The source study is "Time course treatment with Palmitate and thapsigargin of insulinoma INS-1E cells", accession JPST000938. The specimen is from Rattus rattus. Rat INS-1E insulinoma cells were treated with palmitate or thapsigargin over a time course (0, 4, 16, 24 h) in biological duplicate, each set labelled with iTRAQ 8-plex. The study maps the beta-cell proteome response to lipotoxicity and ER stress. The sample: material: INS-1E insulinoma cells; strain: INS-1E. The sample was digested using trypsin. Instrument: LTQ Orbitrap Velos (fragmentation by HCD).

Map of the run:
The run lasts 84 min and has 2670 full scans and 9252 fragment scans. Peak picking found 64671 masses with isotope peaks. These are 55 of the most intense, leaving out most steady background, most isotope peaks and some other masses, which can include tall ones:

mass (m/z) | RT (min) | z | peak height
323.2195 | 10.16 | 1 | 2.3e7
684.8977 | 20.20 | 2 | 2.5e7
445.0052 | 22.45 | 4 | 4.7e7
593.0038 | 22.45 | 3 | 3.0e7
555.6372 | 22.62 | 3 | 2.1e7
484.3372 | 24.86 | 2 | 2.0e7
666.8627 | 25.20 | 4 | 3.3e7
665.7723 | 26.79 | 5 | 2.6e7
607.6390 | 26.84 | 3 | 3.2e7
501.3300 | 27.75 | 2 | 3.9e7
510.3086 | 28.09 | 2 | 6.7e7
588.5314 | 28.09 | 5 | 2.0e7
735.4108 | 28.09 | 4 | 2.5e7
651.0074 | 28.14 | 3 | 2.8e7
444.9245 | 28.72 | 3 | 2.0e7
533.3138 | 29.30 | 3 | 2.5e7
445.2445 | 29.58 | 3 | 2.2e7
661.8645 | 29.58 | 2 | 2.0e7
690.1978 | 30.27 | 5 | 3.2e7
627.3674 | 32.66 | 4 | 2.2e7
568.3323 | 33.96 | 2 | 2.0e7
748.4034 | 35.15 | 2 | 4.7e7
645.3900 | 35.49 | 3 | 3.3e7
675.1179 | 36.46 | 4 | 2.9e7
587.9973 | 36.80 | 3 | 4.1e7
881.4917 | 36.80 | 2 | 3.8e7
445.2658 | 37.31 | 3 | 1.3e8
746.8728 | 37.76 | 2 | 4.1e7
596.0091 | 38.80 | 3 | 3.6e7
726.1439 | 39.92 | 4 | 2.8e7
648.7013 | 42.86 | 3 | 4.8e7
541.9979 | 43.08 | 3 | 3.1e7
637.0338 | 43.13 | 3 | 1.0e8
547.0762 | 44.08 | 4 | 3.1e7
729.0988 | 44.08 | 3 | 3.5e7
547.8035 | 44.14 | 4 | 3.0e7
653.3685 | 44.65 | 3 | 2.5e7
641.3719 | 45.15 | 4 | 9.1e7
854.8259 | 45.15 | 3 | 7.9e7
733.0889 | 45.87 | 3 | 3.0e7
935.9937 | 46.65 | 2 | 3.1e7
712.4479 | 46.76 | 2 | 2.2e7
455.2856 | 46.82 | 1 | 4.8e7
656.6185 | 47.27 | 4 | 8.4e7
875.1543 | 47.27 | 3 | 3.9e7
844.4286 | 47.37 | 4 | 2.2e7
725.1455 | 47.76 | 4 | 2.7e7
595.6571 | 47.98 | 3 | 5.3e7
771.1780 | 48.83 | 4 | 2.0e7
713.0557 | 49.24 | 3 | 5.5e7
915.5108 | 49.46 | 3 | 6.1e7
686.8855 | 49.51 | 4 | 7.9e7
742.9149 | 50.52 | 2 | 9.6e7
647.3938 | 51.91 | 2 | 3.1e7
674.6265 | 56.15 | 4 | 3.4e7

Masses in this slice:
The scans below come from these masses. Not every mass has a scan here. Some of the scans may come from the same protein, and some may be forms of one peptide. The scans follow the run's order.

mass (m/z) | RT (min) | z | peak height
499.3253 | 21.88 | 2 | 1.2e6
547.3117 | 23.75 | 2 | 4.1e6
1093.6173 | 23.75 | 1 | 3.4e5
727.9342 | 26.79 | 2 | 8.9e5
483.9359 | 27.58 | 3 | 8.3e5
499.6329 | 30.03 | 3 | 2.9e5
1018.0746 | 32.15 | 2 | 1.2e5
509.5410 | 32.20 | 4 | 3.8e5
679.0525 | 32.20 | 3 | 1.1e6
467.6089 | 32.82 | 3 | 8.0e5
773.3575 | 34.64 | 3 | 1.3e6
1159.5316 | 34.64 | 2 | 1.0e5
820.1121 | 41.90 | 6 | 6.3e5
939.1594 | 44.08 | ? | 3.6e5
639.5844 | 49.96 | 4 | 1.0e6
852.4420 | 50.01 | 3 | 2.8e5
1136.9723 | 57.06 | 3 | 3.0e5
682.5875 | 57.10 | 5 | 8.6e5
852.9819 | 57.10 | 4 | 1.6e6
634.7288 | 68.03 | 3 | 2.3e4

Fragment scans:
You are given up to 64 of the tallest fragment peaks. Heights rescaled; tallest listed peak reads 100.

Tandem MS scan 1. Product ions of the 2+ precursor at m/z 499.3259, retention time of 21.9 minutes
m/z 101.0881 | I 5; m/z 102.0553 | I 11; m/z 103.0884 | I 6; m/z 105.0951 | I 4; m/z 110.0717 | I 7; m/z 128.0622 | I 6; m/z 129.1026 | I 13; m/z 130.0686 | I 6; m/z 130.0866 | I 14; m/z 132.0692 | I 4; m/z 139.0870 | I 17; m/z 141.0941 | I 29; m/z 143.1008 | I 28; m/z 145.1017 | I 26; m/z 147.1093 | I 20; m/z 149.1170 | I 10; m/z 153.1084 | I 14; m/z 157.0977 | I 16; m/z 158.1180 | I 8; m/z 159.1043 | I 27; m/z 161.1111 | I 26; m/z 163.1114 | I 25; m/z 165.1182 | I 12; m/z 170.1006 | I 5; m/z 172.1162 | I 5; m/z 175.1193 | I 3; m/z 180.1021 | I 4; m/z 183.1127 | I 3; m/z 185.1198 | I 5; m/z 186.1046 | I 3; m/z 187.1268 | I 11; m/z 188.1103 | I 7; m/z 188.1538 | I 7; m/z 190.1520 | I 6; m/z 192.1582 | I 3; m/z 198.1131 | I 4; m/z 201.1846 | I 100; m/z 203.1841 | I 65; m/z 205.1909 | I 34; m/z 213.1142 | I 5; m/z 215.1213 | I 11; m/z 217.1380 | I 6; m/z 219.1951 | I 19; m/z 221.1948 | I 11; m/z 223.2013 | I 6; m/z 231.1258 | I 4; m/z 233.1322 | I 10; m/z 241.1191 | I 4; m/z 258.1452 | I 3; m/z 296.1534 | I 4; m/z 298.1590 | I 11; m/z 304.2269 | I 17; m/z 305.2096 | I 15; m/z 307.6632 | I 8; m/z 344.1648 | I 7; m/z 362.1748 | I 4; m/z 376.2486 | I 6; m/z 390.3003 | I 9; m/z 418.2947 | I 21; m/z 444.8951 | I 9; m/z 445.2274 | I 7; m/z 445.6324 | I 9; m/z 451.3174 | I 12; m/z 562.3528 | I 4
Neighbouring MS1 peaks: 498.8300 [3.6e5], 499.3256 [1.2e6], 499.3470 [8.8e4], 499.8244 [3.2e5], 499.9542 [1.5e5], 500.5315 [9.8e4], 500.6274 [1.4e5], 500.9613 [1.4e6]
Ranking: none found

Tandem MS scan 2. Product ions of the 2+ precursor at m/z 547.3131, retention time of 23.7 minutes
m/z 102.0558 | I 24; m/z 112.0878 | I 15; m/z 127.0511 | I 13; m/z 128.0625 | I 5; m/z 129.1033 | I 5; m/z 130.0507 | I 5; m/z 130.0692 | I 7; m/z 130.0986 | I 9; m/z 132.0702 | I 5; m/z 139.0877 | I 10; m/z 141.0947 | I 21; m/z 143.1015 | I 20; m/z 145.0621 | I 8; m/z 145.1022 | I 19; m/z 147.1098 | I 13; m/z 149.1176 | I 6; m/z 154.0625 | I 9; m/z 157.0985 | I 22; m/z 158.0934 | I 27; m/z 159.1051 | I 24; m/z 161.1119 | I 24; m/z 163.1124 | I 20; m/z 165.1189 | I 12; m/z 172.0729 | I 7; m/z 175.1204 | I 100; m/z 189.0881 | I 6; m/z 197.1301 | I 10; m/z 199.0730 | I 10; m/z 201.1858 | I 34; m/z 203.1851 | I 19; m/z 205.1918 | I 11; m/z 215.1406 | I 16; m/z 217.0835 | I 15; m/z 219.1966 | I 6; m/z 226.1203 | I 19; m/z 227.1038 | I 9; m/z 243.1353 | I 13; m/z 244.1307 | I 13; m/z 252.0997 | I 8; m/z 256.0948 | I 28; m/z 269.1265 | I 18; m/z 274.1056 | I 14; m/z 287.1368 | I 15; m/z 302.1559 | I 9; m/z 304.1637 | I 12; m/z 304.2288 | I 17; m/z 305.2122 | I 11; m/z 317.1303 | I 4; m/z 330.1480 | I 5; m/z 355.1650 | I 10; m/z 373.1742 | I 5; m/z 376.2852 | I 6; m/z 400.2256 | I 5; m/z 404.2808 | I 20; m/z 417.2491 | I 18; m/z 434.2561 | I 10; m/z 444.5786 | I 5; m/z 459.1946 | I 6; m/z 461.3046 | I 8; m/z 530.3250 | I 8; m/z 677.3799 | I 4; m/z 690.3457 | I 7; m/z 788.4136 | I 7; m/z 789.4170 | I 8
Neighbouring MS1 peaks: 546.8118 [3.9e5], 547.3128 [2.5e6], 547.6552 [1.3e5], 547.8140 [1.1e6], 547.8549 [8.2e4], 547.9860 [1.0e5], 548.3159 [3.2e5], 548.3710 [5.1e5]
Ranking: {"(+304.21)-VGSEIER": 0.90}
What each peak is:
m/z 102.0558 | I 24 | label E immonium; m/z 112.0878 | I 15 | label R-NH3 immonium; m/z 127.0511 | I 13 | label ?; m/z 128.0625 | I 5 | label ?; m/z 129.1033 | I 5 | label ?; m/z 130.0507 | I 5 | label ?; m/z 130.0692 | I 7 | label ?; m/z 130.0986 | I 9 | label ?; m/z 132.0702 | I 5 | label ?; m/z 139.0877 | I 10 | label ?; m/z 141.0947 | I 21 | label ?; m/z 143.1015 | I 20 | label ?; m/z 145.0621 | I 8 | label ?; m/z 145.1022 | I 19 | label ?; m/z 147.1098 | I 13 | label ?; m/z 149.1176 | I 6 | label ?; m/z 154.0625 | I 9 | label ?; m/z 157.0985 | I 22 | label ?; m/z 158.0934 | I 27 | label y1-NH3+; m/z 159.1051 | I 24 | label ?; m/z 161.1119 | I 24 | label ?; m/z 163.1124 | I 20 | label ?; m/z 165.1189 | I 12 | label ?; m/z 172.0729 | I 7 | label ?; m/z 175.1204 | I 100 | label y1+; m/z 189.0881 | I 6 | label ?; m/z 197.1301 | I 10 | label ?; m/z 199.0730 | I 10 | label ?; m/z 201.1858 | I 34 | label ?; m/z 203.1851 | I 19 | label ?; m/z 205.1918 | I 11 | label ?; m/z 215.1406 | I 16 | label ?; m/z 217.0835 | I 15 | label ?; m/z 219.1966 | I 6 | label ?; m/z 226.1203 | I 19 | label ?; m/z 227.1038 | I 9 | label ?; m/z 243.1353 | I 13 | label ?; m/z 244.1307 | I 13 | label ?; m/z 252.0997 | I 8 | label ?; m/z 256.0948 | I 28 | label internal-GSE-H2O; m/z 269.1265 | I 18 | label ?; m/z 274.1056 | I 14 | label internal-GSE; m/z 287.1368 | I 15 | label y2-NH3+; m/z 302.1559 | I 9 | label ?; m/z 304.1637 | I 12 | label y2+; m/z 304.2288 | I 17 | label ?; m/z 305.2122 | I 11 | label tag ion; m/z 317.1303 | I 4 | label ?; m/z 330.1480 | I 5 | label ?; m/z 355.1650 | I 10 | label ?; m/z 373.1742 | I 5 | label ?; m/z 376.2852 | I 6 | label a1+; m/z 400.2256 | I 5 | label y3-NH3+; m/z 404.2808 | I 20 | label b1+; m/z 417.2491 | I 18 | label y3+; m/z 434.2561 | I 10 | label ?; m/z 444.5786 | I 5 | label ?; m/z 459.1946 | I 6 | label ?; m/z 461.3046 | I 8 | label b2+; m/z 530.3250 | I 8 | label b3-H2O+; m/z 677.3799 | I 4 | label b4+; m/z 690.3457 | I 7 | label y6+; m/z 788.4136 | I 7 | label ?; m/z 789.4170 | I 8 | label ?

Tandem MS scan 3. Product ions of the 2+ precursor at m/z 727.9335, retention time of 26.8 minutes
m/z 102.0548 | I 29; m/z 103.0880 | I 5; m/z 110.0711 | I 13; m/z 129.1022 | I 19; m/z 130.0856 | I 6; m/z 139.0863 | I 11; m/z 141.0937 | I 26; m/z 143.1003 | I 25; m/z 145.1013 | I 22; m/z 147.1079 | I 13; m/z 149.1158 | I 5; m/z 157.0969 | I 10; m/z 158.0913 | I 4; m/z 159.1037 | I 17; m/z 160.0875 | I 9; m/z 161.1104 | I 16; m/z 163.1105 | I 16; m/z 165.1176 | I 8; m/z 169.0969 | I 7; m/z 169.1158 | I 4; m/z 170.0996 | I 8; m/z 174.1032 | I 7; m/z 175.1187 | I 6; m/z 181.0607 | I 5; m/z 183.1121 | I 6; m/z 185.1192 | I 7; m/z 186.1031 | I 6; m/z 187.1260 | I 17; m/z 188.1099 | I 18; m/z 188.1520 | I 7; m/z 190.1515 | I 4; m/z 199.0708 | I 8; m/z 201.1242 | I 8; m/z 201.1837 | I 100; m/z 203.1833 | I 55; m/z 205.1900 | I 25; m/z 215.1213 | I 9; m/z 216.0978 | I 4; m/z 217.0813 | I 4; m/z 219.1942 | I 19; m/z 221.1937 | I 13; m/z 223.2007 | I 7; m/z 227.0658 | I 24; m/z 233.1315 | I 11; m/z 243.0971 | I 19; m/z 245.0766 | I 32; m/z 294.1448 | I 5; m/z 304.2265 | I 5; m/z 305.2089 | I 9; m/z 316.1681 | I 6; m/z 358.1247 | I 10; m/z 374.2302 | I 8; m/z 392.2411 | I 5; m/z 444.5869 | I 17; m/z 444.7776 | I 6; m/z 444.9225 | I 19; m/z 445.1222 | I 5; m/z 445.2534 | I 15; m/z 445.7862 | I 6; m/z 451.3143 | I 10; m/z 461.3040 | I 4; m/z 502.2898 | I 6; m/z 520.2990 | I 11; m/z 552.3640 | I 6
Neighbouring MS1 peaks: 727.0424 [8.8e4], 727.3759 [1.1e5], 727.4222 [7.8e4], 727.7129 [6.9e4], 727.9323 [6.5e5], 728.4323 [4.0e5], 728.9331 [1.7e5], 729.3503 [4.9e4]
Ranking: {"(+42.01)-AEDIK(+304.21)TK(+304.21)": 0.80}
What each peak is:
m/z 102.0548 | I 29 | label E immonium; m/z 103.0880 | I 5 | label ?; m/z 110.0711 | I 13 | label ?; m/z 129.1022 | I 19 | label ?; m/z 130.0856 | I 6 | label ?; m/z 139.0863 | I 11 | label ?; m/z 141.0937 | I 26 | label ?; m/z 143.1003 | I 25 | label ?; m/z 145.1013 | I 22 | label ?; m/z 147.1079 | I 13 | label ?; m/z 149.1158 | I 5 | label ?; m/z 157.0969 | I 10 | label ?; m/z 158.0913 | I 4 | label ?; m/z 159.1037 | I 17 | label ?; m/z 160.0875 | I 9 | label ?; m/z 161.1104 | I 16 | label ?; m/z 163.1105 | I 16 | label ?; m/z 165.1176 | I 8 | label ?; m/z 169.0969 | I 7 | label ?; m/z 169.1158 | I 4 | label ?; m/z 170.0996 | I 8 | label ?; m/z 174.1032 | I 7 | label ?; m/z 175.1187 | I 6 | label ?; m/z 181.0607 | I 5 | label ?; m/z 183.1121 | I 6 | label ?; m/z 185.1192 | I 7 | label ?; m/z 186.1031 | I 6 | label ?; m/z 187.1260 | I 17 | label ?; m/z 188.1099 | I 18 | label ?; m/z 188.1520 | I 7 | label ?; m/z 190.1515 | I 4 | label ?; m/z 199.0708 | I 8 | label ?; m/z 201.1242 | I 8 | label ?; m/z 201.1837 | I 100 | label ?; m/z 203.1833 | I 55 | label ?; m/z 205.1900 | I 25 | label ?; m/z 215.1213 | I 9 | label ?; m/z 216.0978 | I 4 | label ?; m/z 217.0813 | I 4 | label ?; m/z 219.1942 | I 19 | label ?; m/z 221.1937 | I 13 | label ?; m/z 223.2007 | I 7 | label ?; m/z 227.0658 | I 24 | label ?; m/z 233.1315 | I 11 | label ?; m/z 243.0971 | I 19 | label b2+; m/z 245.0766 | I 32 | label ?; m/z 294.1448 | I 5 | label ?; m/z 304.2265 | I 5 | label ?; m/z 305.2089 | I 9 | label tag ion; m/z 316.1681 | I 6 | label ?; m/z 358.1247 | I 10 | label b3+; m/z 374.2302 | I 8 | label ?; m/z 392.2411 | I 5 | label ?; m/z 444.5869 | I 17 | label ?; m/z 444.7776 | I 6 | label ?; m/z 444.9225 | I 19 | label ?; m/z 445.1222 | I 5 | label ?; m/z 445.2534 | I 15 | label ?; m/z 445.7862 | I 6 | label ?; m/z 451.3143 | I 10 | label y1+; m/z 461.3040 | I 4 | label ?; m/z 502.2898 | I 6 | label ?; m/z 520.2990 | I 11 | label ?; m/z 552.3640 | I 6 | label y2+

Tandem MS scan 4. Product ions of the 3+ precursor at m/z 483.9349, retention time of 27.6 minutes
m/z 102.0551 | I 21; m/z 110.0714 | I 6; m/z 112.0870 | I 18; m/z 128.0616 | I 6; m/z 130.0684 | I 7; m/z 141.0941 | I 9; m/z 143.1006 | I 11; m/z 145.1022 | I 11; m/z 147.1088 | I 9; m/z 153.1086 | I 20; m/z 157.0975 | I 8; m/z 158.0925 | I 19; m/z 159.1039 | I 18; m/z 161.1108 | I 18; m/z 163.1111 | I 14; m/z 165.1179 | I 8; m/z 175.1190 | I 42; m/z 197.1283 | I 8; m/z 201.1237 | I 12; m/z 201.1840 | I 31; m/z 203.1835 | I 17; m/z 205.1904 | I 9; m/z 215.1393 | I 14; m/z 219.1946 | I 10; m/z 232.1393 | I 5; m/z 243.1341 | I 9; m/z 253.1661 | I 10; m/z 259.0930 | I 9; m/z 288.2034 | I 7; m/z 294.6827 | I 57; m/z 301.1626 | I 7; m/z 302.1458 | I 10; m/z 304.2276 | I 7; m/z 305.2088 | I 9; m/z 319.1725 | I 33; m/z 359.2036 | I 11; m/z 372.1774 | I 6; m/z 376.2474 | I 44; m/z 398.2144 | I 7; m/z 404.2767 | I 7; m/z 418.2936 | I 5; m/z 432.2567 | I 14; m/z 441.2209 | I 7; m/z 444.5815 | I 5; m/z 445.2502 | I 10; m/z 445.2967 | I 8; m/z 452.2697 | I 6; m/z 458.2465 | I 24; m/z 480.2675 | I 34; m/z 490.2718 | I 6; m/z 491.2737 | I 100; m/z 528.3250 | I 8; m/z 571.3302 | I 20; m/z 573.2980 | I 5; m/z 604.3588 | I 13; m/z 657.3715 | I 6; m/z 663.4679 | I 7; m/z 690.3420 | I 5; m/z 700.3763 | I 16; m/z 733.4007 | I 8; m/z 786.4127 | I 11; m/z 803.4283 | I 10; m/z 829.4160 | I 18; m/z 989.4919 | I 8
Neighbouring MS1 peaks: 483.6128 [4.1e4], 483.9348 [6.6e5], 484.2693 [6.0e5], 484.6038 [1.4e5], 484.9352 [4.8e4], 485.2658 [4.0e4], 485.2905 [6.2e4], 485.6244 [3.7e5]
Ranking: {"(+304.21)-ADIEEIRSGR": 0.99}
What each peak is:
m/z 102.0551 | I 21 | label E immonium; m/z 110.0714 | I 6 | label ?; m/z 112.0870 | I 18 | label R-NH3 immonium; m/z 128.0616 | I 6 | label ?; m/z 130.0684 | I 7 | label ?; m/z 141.0941 | I 9 | label ?; m/z 143.1006 | I 11 | label ?; m/z 145.1022 | I 11 | label ?; m/z 147.1088 | I 9 | label ?; m/z 153.1086 | I 20 | label ?; m/z 157.0975 | I 8 | label ?; m/z 158.0925 | I 19 | label y1-NH3+; m/z 159.1039 | I 18 | label ?; m/z 161.1108 | I 18 | label ?; m/z 163.1111 | I 14 | label ?; m/z 165.1179 | I 8 | label ?; m/z 175.1190 | I 42 | label y1+; m/z 197.1283 | I 8 | label ?; m/z 201.1237 | I 12 | label ?; m/z 201.1840 | I 31 | label ?; m/z 203.1835 | I 17 | label ?; m/z 205.1904 | I 9 | label ?; m/z 215.1393 | I 14 | label internal-IE-CO; m/z 219.1946 | I 10 | label ?; m/z 232.1393 | I 5 | label y2+; m/z 243.1341 | I 9 | label internal-IE; m/z 253.1661 | I 10 | label ?; m/z 259.0930 | I 9 | label internal-EE; m/z 288.2034 | I 7 | label ?; m/z 294.6827 | I 57 | label y5++; m/z 301.1626 | I 7 | label y3-H2O+; m/z 302.1458 | I 10 | label y3-NH3+; m/z 304.2276 | I 7 | label ?; m/z 305.2088 | I 9 | label tag ion; m/z 319.1725 | I 33 | label y3+; m/z 359.2036 | I 11 | label y6++; m/z 372.1774 | I 6 | label internal-IEE; m/z 376.2474 | I 44 | label b1+; m/z 398.2144 | I 7 | label ?; m/z 404.2767 | I 7 | label ?; m/z 418.2936 | I 5 | label ?; m/z 432.2567 | I 14 | label ?; m/z 441.2209 | I 7 | label ?; m/z 444.5815 | I 5 | label ?; m/z 445.2502 | I 10 | label ?; m/z 445.2967 | I 8 | label ?; m/z 452.2697 | I 6 | label ?; m/z 458.2465 | I 24 | label y4-NH3+; m/z 480.2675 | I 34 | label y8++; m/z 490.2718 | I 6 | label ?; m/z 491.2737 | I 100 | label b2+; m/z 528.3250 | I 8 | label ?; m/z 571.3302 | I 20 | label y5-NH3+; m/z 573.2980 | I 5 | label ?; m/z 604.3588 | I 13 | label b3+; m/z 657.3715 | I 6 | label ?; m/z 663.4679 | I 7 | label ?; m/z 690.3420 | I 5 | label ?; m/z 700.3763 | I 16 | label y6-NH3+; m/z 733.4007 | I 8 | label b4+; m/z 786.4127 | I 11 | label ?; m/z 803.4283 | I 10 | label ?; m/z 829.4160 | I 18 | label y7-NH3+; m/z 989.4919 | I 8 | label ?

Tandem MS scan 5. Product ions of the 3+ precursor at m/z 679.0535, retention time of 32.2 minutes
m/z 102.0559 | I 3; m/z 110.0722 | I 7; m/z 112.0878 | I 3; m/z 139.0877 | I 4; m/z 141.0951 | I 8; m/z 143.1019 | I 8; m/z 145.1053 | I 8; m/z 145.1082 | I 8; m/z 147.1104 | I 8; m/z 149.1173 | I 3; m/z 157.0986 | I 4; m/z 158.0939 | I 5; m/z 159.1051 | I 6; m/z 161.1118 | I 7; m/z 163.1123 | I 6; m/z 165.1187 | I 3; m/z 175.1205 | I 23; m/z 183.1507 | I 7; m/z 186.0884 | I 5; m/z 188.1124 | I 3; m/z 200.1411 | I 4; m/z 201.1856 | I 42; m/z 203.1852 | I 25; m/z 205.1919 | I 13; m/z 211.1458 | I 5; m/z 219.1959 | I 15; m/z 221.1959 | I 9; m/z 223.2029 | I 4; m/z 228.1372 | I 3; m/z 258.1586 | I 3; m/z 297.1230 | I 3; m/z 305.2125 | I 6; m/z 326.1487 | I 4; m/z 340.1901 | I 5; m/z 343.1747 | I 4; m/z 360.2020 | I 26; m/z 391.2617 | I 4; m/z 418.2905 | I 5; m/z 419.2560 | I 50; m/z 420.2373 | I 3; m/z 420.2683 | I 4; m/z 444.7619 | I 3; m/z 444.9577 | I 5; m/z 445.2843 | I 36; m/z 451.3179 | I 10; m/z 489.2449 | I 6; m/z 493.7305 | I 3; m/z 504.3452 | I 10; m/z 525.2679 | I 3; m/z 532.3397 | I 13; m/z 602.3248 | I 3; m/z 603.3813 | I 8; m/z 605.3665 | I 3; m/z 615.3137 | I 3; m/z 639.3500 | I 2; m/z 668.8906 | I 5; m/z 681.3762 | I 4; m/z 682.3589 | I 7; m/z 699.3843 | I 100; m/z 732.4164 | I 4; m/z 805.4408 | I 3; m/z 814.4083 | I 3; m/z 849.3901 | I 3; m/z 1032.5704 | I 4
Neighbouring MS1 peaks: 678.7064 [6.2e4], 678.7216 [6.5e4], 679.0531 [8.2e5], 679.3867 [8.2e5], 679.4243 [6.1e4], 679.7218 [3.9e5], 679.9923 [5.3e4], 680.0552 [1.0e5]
Ranking: {"(+304.21)-NIAEGK(+304.21)DPLEGQR": 0.99}
What each peak is:
m/z 102.0559 | I 3 | label E immonium; m/z 110.0722 | I 7 | label ?; m/z 112.0878 | I 3 | label R-NH3 immonium; m/z 139.0877 | I 4 | label ?; m/z 141.0951 | I 8 | label ?; m/z 143.1019 | I 8 | label ?; m/z 145.1053 | I 8 | label ?; m/z 145.1082 | I 8 | label ?; m/z 147.1104 | I 8 | label ?; m/z 149.1173 | I 3 | label ?; m/z 157.0986 | I 4 | label ?; m/z 158.0939 | I 5 | label y1-NH3+; m/z 159.1051 | I 6 | label ?; m/z 161.1118 | I 7 | label ?; m/z 163.1123 | I 6 | label ?; m/z 165.1187 | I 3 | label ?; m/z 175.1205 | I 23 | label y1+; m/z 183.1507 | I 7 | label internal-PL-CO; m/z 186.0884 | I 5 | label internal-GQ; m/z 188.1124 | I 3 | label ?; m/z 200.1411 | I 4 | label ?; m/z 201.1856 | I 42 | label ?; m/z 203.1852 | I 25 | label ?; m/z 205.1919 | I 13 | label ?; m/z 211.1458 | I 5 | label internal-PL; m/z 219.1959 | I 15 | label ?; m/z 221.1959 | I 9 | label ?; m/z 223.2029 | I 4 | label ?; m/z 228.1372 | I 3 | label ?; m/z 258.1586 | I 3 | label ?; m/z 297.1230 | I 3 | label ?; m/z 305.2125 | I 6 | label tag ion; m/z 326.1487 | I 4 | label ?; m/z 340.1901 | I 5 | label internal-PLE; m/z 343.1747 | I 4 | label y3-NH3+; m/z 360.2020 | I 26 | label y3+; m/z 391.2617 | I 4 | label a1+; m/z 418.2905 | I 5 | label ?; m/z 419.2560 | I 50 | label b1+; m/z 420.2373 | I 3 | label ?; m/z 420.2683 | I 4 | label ?; m/z 444.7619 | I 3 | label ?; m/z 444.9577 | I 5 | label ?; m/z 445.2843 | I 36 | label ?; m/z 451.3179 | I 10 | label ?; m/z 489.2449 | I 6 | label y4+; m/z 493.7305 | I 3 | label ?; m/z 504.3452 | I 10 | label a2+; m/z 525.2679 | I 3 | label internal-PLEGQ; m/z 532.3397 | I 13 | label b2+; m/z 602.3248 | I 3 | label y5+; m/z 603.3813 | I 8 | label b3+; m/z 605.3665 | I 3 | label internal-GK(+304.21)D; m/z 615.3137 | I 3 | label ?; m/z 639.3500 | I 2 | label ?; m/z 668.8906 | I 5 | label b7++; m/z 681.3762 | I 4 | label y6-H2O+; m/z 682.3589 | I 7 | label y6-NH3+; m/z 699.3843 | I 100 | label y6+; m/z 732.4164 | I 4 | label b4+; m/z 805.4408 | I 3 | label ?; m/z 814.4083 | I 3 | label y7+; m/z 849.3901 | I 3 | label ?; m/z 1032.5704 | I 4 | label ?

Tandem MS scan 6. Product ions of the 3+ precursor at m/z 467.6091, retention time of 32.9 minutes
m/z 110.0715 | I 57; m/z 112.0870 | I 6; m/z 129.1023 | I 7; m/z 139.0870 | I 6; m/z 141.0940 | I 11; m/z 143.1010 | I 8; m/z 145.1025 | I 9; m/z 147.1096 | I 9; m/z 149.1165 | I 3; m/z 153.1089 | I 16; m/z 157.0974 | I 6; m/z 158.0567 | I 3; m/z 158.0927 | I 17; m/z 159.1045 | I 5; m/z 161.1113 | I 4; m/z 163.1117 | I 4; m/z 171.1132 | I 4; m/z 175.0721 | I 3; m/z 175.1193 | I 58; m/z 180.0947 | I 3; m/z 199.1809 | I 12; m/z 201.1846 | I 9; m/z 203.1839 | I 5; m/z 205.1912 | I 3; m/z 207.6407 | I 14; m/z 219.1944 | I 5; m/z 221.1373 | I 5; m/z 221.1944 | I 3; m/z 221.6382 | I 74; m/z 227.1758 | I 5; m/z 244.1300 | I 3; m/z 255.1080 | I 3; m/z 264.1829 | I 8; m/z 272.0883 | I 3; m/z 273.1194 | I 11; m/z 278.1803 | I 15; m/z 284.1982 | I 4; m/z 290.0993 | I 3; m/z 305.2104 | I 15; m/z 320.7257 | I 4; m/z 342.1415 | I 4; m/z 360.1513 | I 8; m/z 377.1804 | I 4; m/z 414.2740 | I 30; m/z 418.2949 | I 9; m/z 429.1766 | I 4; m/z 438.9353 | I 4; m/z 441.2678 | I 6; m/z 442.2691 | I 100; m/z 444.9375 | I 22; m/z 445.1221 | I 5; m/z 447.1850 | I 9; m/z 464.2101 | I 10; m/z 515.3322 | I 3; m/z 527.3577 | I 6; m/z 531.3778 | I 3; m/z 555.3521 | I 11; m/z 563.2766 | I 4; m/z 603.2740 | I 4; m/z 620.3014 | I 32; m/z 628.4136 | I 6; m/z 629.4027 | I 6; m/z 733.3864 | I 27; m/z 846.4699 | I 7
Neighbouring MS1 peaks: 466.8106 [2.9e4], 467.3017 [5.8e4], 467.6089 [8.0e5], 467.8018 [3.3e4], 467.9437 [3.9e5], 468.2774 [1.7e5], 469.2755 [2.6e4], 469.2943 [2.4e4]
Ranking: {"(+304.21)-HLIIGVSSDR": 0.99}
What each peak is:
m/z 110.0715 | I 57 | label H immonium; m/z 112.0870 | I 6 | label R-NH3 immonium; m/z 129.1023 | I 7 | label internal-GV-CO; m/z 139.0870 | I 6 | label ?; m/z 141.0940 | I 11 | label ?; m/z 143.1010 | I 8 | label ?; m/z 145.1025 | I 9 | label ?; m/z 147.1096 | I 9 | label ?; m/z 149.1165 | I 3 | label ?; m/z 153.1089 | I 16 | label ?; m/z 157.0974 | I 6 | label internal-GV; m/z 158.0567 | I 3 | label ?; m/z 158.0927 | I 17 | label y1-NH3+; m/z 159.1045 | I 5 | label ?; m/z 161.1113 | I 4 | label ?; m/z 163.1117 | I 4 | label ?; m/z 171.1132 | I 4 | label internal-IG; m/z 175.0721 | I 3 | label internal-SS; m/z 175.1193 | I 58 | label y1+; m/z 180.0947 | I 3 | label ?; m/z 199.1809 | I 12 | label internal-LI-CO; m/z 201.1846 | I 9 | label ?; m/z 203.1839 | I 5 | label ?; m/z 205.1912 | I 3 | label ?; m/z 207.6407 | I 14 | label ?; m/z 219.1944 | I 5 | label ?; m/z 221.1373 | I 5 | label ?; m/z 221.1944 | I 3 | label ?; m/z 221.6382 | I 74 | label b1++; m/z 227.1758 | I 5 | label internal-LI; m/z 244.1300 | I 3 | label internal-GVS; m/z 255.1080 | I 3 | label ?; m/z 264.1829 | I 8 | label ?; m/z 272.0883 | I 3 | label internal-SSD-H2O; m/z 273.1194 | I 11 | label y2-NH3+; m/z 278.1803 | I 15 | label b2++; m/z 284.1982 | I 4 | label internal-IIG; m/z 290.0993 | I 3 | label internal-SSD; m/z 305.2104 | I 15 | label tag ion; m/z 320.7257 | I 4 | label ?; m/z 342.1415 | I 4 | label ?; m/z 360.1513 | I 8 | label y3-NH3+; m/z 377.1804 | I 4 | label y3+; m/z 414.2740 | I 30 | label a1+; m/z 418.2949 | I 9 | label ?; m/z 429.1766 | I 4 | label ?; m/z 438.9353 | I 4 | label ?; m/z 441.2678 | I 6 | label ?; m/z 442.2691 | I 100 | label b1+; m/z 444.9375 | I 22 | label ?; m/z 445.1221 | I 5 | label ?; m/z 447.1850 | I 9 | label y4-NH3+; m/z 464.2101 | I 10 | label y4+; m/z 515.3322 | I 3 | label ?; m/z 527.3577 | I 6 | label a2+; m/z 531.3778 | I 3 | label ?; m/z 555.3521 | I 11 | label b2+; m/z 563.2766 | I 4 | label y5+; m/z 603.2740 | I 4 | label y6-NH3+; m/z 620.3014 | I 32 | label y6+; m/z 628.4136 | I 6 | label ?; m/z 629.4027 | I 6 | label ?; m/z 733.3864 | I 27 | label y7+; m/z 846.4699 | I 7 | label y8+

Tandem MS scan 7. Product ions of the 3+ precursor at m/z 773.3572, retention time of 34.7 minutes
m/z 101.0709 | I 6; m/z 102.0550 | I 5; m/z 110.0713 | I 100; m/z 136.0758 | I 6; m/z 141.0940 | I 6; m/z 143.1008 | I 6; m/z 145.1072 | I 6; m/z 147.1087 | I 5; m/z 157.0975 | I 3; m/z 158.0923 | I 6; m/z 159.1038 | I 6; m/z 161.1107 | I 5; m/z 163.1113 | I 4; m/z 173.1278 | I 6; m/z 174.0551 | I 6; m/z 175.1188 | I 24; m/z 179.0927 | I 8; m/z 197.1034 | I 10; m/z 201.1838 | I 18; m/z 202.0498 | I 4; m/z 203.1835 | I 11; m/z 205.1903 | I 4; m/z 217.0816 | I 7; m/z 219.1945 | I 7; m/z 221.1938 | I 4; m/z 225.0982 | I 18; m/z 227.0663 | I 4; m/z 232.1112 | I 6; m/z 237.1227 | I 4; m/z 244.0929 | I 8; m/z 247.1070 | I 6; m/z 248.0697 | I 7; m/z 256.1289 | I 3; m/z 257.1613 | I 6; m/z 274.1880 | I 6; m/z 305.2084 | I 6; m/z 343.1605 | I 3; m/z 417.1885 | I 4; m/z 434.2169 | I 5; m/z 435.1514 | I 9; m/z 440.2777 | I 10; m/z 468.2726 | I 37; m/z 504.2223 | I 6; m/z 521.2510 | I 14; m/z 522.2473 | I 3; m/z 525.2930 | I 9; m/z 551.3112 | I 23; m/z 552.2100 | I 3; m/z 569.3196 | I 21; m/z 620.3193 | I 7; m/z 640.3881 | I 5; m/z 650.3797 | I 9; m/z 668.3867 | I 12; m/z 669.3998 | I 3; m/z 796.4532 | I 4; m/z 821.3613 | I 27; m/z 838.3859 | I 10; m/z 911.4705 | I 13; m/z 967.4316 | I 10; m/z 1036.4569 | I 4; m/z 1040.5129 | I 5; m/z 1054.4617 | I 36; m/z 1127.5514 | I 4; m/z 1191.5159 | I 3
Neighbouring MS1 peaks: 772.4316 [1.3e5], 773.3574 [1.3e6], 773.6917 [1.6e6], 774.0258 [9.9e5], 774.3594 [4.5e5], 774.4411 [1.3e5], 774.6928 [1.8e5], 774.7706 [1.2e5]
Ranking: {"(+304.21)-YTVQDESHSEW(+31.99)VSC(+57.02)VR": 0.90}
What each peak is:
m/z 101.0709 | I 6 | label Q immonium; m/z 102.0550 | I 5 | label E immonium; m/z 110.0713 | I 100 | label H immonium; m/z 136.0758 | I 6 | label Y immonium; m/z 141.0940 | I 6 | label ?; m/z 143.1008 | I 6 | label ?; m/z 145.1072 | I 6 | label ?; m/z 147.1087 | I 5 | label ?; m/z 157.0975 | I 3 | label ?; m/z 158.0923 | I 6 | label y1-NH3+; m/z 159.1038 | I 6 | label ?; m/z 161.1107 | I 5 | label ?; m/z 163.1113 | I 4 | label ?; m/z 173.1278 | I 6 | label ?; m/z 174.0551 | I 6 | label ?; m/z 175.1188 | I 24 | label y1+; m/z 179.0927 | I 8 | label ?; m/z 197.1034 | I 10 | label internal-SH-CO; m/z 201.1838 | I 18 | label ?; m/z 202.0498 | I 4 | label ?; m/z 203.1835 | I 11 | label ?; m/z 205.1903 | I 4 | label ?; m/z 217.0816 | I 7 | label internal-ES; m/z 219.1945 | I 7 | label ?; m/z 221.1938 | I 4 | label ?; m/z 225.0982 | I 18 | label internal-SH; m/z 227.0663 | I 4 | label ?; m/z 232.1112 | I 6 | label ?; m/z 237.1227 | I 4 | label ?; m/z 244.0929 | I 8 | label internal-QD; m/z 247.1070 | I 6 | label ?; m/z 248.0697 | I 7 | label internal-SC(+57.02); m/z 256.1289 | I 3 | label ?; m/z 257.1613 | I 6 | label y2-NH3+; m/z 274.1880 | I 6 | label y2+; m/z 305.2084 | I 6 | label tag ion; m/z 343.1605 | I 3 | label internal-VQD; m/z 417.1885 | I 4 | label y3-NH3+; m/z 434.2169 | I 5 | label y3+; m/z 435.1514 | I 9 | label internal-SEW(+31.99); m/z 440.2777 | I 10 | label a1+; m/z 468.2726 | I 37 | label b1+; m/z 504.2223 | I 6 | label y4-NH3+; m/z 521.2510 | I 14 | label y4+; m/z 522.2473 | I 3 | label y4+ isotope; m/z 525.2930 | I 9 | label ?; m/z 551.3112 | I 23 | label b2-H2O+; m/z 552.2100 | I 3 | label ?; m/z 569.3196 | I 21 | label b2+; m/z 620.3193 | I 7 | label y5+; m/z 640.3881 | I 5 | label a3+; m/z 650.3797 | I 9 | label b3-H2O+; m/z 668.3867 | I 12 | label b3+; m/z 669.3998 | I 3 | label b3+ isotope; m/z 796.4532 | I 4 | label b4+; m/z 821.3613 | I 27 | label y6-NH3+; m/z 838.3859 | I 10 | label y6+; m/z 911.4705 | I 13 | label b5+; m/z 967.4316 | I 10 | label y7+; m/z 1036.4569 | I 4 | label y8-H2O+; m/z 1040.5129 | I 5 | label b6+; m/z 1054.4617 | I 36 | label y8+; m/z 1127.5514 | I 4 | label b7+; m/z 1191.5159 | I 3 | label y9+

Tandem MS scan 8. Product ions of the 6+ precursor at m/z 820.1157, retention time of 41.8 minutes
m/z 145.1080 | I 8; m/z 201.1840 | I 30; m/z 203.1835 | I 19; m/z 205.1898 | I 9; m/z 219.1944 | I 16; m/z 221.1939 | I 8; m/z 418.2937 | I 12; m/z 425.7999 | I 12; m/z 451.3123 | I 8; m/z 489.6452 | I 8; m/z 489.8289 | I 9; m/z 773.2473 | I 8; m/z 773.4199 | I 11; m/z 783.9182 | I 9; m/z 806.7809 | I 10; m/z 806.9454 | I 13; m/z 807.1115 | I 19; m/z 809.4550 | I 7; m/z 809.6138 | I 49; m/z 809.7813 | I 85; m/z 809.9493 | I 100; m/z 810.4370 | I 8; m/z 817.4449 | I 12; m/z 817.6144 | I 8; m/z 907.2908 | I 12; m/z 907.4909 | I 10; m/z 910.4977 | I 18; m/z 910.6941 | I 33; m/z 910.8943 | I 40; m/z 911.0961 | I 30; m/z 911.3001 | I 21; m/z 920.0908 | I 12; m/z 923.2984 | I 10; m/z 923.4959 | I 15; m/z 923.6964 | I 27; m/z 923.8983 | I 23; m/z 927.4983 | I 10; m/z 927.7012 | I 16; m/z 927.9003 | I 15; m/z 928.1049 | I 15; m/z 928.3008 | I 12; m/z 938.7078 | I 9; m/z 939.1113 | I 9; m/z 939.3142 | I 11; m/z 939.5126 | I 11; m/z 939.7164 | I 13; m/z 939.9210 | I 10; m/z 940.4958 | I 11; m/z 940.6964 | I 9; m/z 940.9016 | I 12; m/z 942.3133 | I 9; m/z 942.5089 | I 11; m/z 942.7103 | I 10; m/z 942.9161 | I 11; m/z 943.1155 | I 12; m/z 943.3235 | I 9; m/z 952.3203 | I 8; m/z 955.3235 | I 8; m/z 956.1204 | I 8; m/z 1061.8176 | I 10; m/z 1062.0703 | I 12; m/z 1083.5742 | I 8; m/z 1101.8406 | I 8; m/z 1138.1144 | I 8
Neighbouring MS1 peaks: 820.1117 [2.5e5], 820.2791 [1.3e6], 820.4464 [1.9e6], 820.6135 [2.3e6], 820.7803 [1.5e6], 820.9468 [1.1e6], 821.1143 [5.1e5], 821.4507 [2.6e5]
Ranking: no reliable match

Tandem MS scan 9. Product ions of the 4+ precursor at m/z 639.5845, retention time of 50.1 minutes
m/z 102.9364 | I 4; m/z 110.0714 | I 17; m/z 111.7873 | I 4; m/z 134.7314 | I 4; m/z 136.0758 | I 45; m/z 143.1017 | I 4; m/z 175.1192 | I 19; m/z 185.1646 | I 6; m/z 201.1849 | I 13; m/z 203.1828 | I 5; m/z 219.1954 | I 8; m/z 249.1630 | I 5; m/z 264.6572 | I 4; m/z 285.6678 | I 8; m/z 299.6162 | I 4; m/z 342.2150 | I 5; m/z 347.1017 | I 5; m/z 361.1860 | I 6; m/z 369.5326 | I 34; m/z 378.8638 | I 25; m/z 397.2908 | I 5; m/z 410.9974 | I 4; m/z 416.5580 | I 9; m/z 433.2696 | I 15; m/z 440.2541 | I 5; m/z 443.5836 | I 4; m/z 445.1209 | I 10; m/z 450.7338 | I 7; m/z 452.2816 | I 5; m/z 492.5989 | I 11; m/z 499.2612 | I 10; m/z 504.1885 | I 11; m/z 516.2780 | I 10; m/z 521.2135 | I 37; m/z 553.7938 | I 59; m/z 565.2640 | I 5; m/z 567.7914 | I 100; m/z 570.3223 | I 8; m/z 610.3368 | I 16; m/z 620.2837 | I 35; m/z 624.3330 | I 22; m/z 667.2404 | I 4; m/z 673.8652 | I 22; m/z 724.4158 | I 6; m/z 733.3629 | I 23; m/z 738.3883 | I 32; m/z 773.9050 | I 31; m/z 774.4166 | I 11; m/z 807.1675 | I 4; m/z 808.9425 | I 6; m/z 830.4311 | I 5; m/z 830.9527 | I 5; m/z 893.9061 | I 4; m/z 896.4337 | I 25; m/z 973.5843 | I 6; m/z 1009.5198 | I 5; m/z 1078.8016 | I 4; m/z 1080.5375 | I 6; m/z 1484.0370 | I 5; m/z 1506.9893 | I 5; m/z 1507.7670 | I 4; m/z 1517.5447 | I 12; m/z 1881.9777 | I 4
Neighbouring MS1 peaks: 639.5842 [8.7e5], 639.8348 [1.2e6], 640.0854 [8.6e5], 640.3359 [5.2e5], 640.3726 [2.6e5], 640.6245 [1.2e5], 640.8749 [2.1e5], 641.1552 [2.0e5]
Ranking: {"(+304.21)-QHLC(+57.02)GPHLVEALYLVC(+57.02)GER": 0.99}
What each peak is:
m/z 102.9364 | I 4 | label ?; m/z 110.0714 | I 17 | label H immonium; m/z 111.7873 | I 4 | label ?; m/z 134.7314 | I 4 | label ?; m/z 136.0758 | I 45 | label Y immonium; m/z 143.1017 | I 4 | label ?; m/z 175.1192 | I 19 | label y1+; m/z 185.1646 | I 6 | label ?; m/z 201.1849 | I 13 | label ?; m/z 203.1828 | I 5 | label ?; m/z 219.1954 | I 8 | label ?; m/z 249.1630 | I 5 | label ?; m/z 264.6572 | I 4 | label ?; m/z 285.6678 | I 8 | label b2++; m/z 299.6162 | I 4 | label ?; m/z 342.2150 | I 5 | label b3++; m/z 347.1017 | I 5 | label internal-C(+57.02)GE; m/z 361.1860 | I 6 | label y3+; m/z 369.5326 | I 34 | label ?; m/z 378.8638 | I 25 | label b7+++; m/z 397.2908 | I 5 | label ?; m/z 410.9974 | I 4 | label ?; m/z 416.5580 | I 9 | label b8+++; m/z 433.2696 | I 15 | label b1+; m/z 440.2541 | I 5 | label ?; m/z 443.5836 | I 4 | label ?; m/z 445.1209 | I 10 | label ?; m/z 450.7338 | I 7 | label b5++; m/z 452.2816 | I 5 | label ?; m/z 492.5989 | I 11 | label b10+++; m/z 499.2612 | I 10 | label b6++; m/z 504.1885 | I 11 | label y4-NH3+; m/z 516.2780 | I 10 | label b11+++; m/z 521.2135 | I 37 | label y4+; m/z 553.7938 | I 59 | label ?; m/z 565.2640 | I 5 | label ?; m/z 567.7914 | I 100 | label b7++; m/z 570.3223 | I 8 | label b2+; m/z 610.3368 | I 16 | label ?; m/z 620.2837 | I 35 | label y5+; m/z 624.3330 | I 22 | label b8++; m/z 667.2404 | I 4 | label ?; m/z 673.8652 | I 22 | label b9++; m/z 724.4158 | I 6 | label ?; m/z 733.3629 | I 23 | label y6+; m/z 738.3883 | I 32 | label b10++; m/z 773.9050 | I 31 | label b11++; m/z 774.4166 | I 11 | label b11++ isotope; m/z 807.1675 | I 4 | label ?; m/z 808.9425 | I 6 | label ?; m/z 830.4311 | I 5 | label b12++; m/z 830.9527 | I 5 | label ?; m/z 893.9061 | I 4 | label ?; m/z 896.4337 | I 25 | label y7+; m/z 973.5843 | I 6 | label ?; m/z 1009.5198 | I 5 | label y8+; m/z 1078.8016 | I 4 | label ?; m/z 1080.5375 | I 6 | label y9+; m/z 1484.0370 | I 5 | label ?; m/z 1506.9893 | I 5 | label ?; m/z 1507.7670 | I 4 | label ?; m/z 1517.5447 | I 12 | label ?; m/z 1881.9777 | I 4 | label ?

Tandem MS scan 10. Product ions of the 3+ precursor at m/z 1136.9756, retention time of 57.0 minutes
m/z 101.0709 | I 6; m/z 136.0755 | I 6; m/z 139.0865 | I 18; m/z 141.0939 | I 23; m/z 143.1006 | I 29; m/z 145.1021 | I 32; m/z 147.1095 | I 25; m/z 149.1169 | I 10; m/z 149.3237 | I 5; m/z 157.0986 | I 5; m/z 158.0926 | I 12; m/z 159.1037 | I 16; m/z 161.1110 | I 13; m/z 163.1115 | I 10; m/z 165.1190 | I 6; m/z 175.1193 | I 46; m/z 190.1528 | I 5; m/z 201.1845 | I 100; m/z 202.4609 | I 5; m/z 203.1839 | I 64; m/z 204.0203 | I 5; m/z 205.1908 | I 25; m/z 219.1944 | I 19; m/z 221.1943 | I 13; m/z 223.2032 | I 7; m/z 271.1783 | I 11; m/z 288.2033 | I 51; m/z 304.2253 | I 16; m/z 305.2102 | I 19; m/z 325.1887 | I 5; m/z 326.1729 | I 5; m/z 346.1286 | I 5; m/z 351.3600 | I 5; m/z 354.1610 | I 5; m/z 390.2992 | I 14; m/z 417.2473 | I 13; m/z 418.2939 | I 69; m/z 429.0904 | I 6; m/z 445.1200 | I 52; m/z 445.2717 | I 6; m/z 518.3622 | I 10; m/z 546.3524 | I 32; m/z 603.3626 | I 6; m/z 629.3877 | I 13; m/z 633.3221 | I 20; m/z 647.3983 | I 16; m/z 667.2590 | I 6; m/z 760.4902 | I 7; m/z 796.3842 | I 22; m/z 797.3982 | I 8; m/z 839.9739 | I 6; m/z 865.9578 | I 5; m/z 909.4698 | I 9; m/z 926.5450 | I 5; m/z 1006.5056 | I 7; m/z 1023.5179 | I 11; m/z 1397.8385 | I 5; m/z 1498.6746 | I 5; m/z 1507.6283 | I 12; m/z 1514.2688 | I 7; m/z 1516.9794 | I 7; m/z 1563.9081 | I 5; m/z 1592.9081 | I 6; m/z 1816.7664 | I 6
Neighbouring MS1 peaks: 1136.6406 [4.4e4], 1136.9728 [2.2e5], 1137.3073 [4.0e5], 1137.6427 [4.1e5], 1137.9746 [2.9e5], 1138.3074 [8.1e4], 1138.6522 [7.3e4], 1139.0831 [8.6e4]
Ranking: {"(+304.21)-LQTLK(+304.21)EELDFQK(+304.21)NIYSEELR": 0.99}
What each peak is:
m/z 101.0709 | I 6 | label Q immonium; m/z 136.0755 | I 6 | label Y immonium; m/z 139.0865 | I 18 | label ?; m/z 141.0939 | I 23 | label ?; m/z 143.1006 | I 29 | label ?; m/z 145.1021 | I 32 | label ?; m/z 147.1095 | I 25 | label ?; m/z 149.1169 | I 10 | label ?; m/z 149.3237 | I 5 | label ?; m/z 157.0986 | I 5 | label ?; m/z 158.0926 | I 12 | label y1-NH3+; m/z 159.1037 | I 16 | label ?; m/z 161.1110 | I 13 | label ?; m/z 163.1115 | I 10 | label ?; m/z 165.1190 | I 6 | label ?; m/z 175.1193 | I 46 | label y1+; m/z 190.1528 | I 5 | label ?; m/z 201.1845 | I 100 | label ?; m/z 202.4609 | I 5 | label ?; m/z 203.1839 | I 64 | label ?; m/z 204.0203 | I 5 | label ?; m/z 205.1908 | I 25 | label ?; m/z 219.1944 | I 19 | label ?; m/z 221.1943 | I 13 | label ?; m/z 223.2032 | I 7 | label ?; m/z 271.1783 | I 11 | label y2-NH3+; m/z 288.2033 | I 51 | label y2+; m/z 304.2253 | I 16 | label ?; m/z 305.2102 | I 19 | label tag ion; m/z 325.1887 | I 5 | label ?; m/z 326.1729 | I 5 | label ?; m/z 346.1286 | I 5 | label internal-SEE; m/z 351.3600 | I 5 | label ?; m/z 354.1610 | I 5 | label ?; m/z 390.2992 | I 14 | label a1+; m/z 417.2473 | I 13 | label y3+; m/z 418.2939 | I 69 | label b1+; m/z 429.0904 | I 6 | label ?; m/z 445.1200 | I 52 | label ?; m/z 445.2717 | I 6 | label ?; m/z 518.3622 | I 10 | label a2+; m/z 546.3524 | I 32 | label b2+; m/z 603.3626 | I 6 | label ?; m/z 629.3877 | I 13 | label b3-H2O+; m/z 633.3221 | I 20 | label y5+; m/z 647.3983 | I 16 | label b3+; m/z 667.2590 | I 6 | label ?; m/z 760.4902 | I 7 | label b4+; m/z 796.3842 | I 22 | label y6+; m/z 797.3982 | I 8 | label y6+ isotope; m/z 839.9739 | I 6 | label b9++; m/z 865.9578 | I 5 | label y11++; m/z 909.4698 | I 9 | label y7+; m/z 926.5450 | I 5 | label ?; m/z 1006.5056 | I 7 | label y8-NH3+; m/z 1023.5179 | I 11 | label y8+; m/z 1397.8385 | I 5 | label ?; m/z 1498.6746 | I 5 | label ?; m/z 1507.6283 | I 12 | label ?; m/z 1514.2688 | I 7 | label ?; m/z 1516.9794 | I 7 | label ?; m/z 1563.9081 | I 5 | label ?; m/z 1592.9081 | I 6 | label ?; m/z 1816.7664 | I 6 | label ?

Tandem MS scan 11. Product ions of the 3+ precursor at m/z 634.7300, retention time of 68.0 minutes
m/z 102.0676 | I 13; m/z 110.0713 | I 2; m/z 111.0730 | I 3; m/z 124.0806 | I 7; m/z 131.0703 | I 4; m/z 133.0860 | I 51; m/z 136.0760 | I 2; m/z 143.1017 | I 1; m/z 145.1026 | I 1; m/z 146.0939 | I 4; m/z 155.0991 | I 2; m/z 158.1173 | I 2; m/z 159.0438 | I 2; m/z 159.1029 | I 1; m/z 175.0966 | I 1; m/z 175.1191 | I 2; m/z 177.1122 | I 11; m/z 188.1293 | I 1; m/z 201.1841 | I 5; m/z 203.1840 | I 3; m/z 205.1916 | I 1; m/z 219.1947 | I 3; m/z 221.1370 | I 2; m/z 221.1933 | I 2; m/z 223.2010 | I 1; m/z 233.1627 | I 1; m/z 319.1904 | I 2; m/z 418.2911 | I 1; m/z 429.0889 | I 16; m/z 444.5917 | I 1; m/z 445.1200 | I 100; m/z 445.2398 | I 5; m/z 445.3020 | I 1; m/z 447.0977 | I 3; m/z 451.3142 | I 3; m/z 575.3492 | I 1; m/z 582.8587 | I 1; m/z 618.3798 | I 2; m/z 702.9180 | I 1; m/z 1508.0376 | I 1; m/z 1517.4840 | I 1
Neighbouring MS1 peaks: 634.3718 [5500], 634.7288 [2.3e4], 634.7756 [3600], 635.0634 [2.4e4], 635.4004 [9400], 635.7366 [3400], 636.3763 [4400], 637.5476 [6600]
Ranking: unidentified

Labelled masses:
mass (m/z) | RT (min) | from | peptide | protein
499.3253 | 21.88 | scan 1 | unknown | -
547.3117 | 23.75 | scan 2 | (+304.21)-VGSEIER | Hnrnpm
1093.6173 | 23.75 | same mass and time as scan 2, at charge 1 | (+304.21)-VGSEIER | Hnrnpm
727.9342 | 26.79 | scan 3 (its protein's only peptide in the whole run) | (+42.01)-AEDIK(+304.21)TK(+304.21) (uncertain) | Cox6b1, if the peptide is right (rests on one peptide)
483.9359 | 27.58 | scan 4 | (+304.21)-ADIEEIRSGR | Nucb2
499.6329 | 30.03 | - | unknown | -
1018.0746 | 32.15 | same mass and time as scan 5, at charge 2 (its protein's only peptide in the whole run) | (+304.21)-NIAEGK(+304.21)DPLEGQR | Aip (rests on one peptide)
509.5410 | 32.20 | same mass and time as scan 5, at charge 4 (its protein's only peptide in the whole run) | (+304.21)-NIAEGK(+304.21)DPLEGQR | Aip (rests on one peptide)
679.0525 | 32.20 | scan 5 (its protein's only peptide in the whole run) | (+304.21)-NIAEGK(+304.21)DPLEGQR | Aip (rests on one peptide)
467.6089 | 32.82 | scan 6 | (+304.21)-HLIIGVSSDR | Atp5f1c
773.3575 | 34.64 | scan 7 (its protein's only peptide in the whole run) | (+304.21)-YTVQDESHSEW(+31.99)VSC(+57.02)VR | Rack1 (rests on one peptide)
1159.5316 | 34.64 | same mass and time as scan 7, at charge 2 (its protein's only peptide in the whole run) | (+304.21)-YTVQDESHSEW(+31.99)VSC(+57.02)VR | Rack1 (rests on one peptide)
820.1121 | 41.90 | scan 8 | unknown | -
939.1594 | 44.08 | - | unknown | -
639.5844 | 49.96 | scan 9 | (+304.21)-QHLC(+57.02)GPHLVEALYLVC(+57.02)GER | Ins1
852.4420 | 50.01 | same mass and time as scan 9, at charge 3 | (+304.21)-QHLC(+57.02)GPHLVEALYLVC(+57.02)GER | Ins1
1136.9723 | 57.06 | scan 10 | (+304.21)-LQTLK(+304.21)EELDFQK(+304.21)NIYSEELR | Lmna
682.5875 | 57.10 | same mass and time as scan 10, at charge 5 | (+304.21)-LQTLK(+304.21)EELDFQK(+304.21)NIYSEELR | Lmna
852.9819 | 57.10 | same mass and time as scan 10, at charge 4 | (+304.21)-LQTLK(+304.21)EELDFQK(+304.21)NIYSEELR | Lmna
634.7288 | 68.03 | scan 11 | unknown | -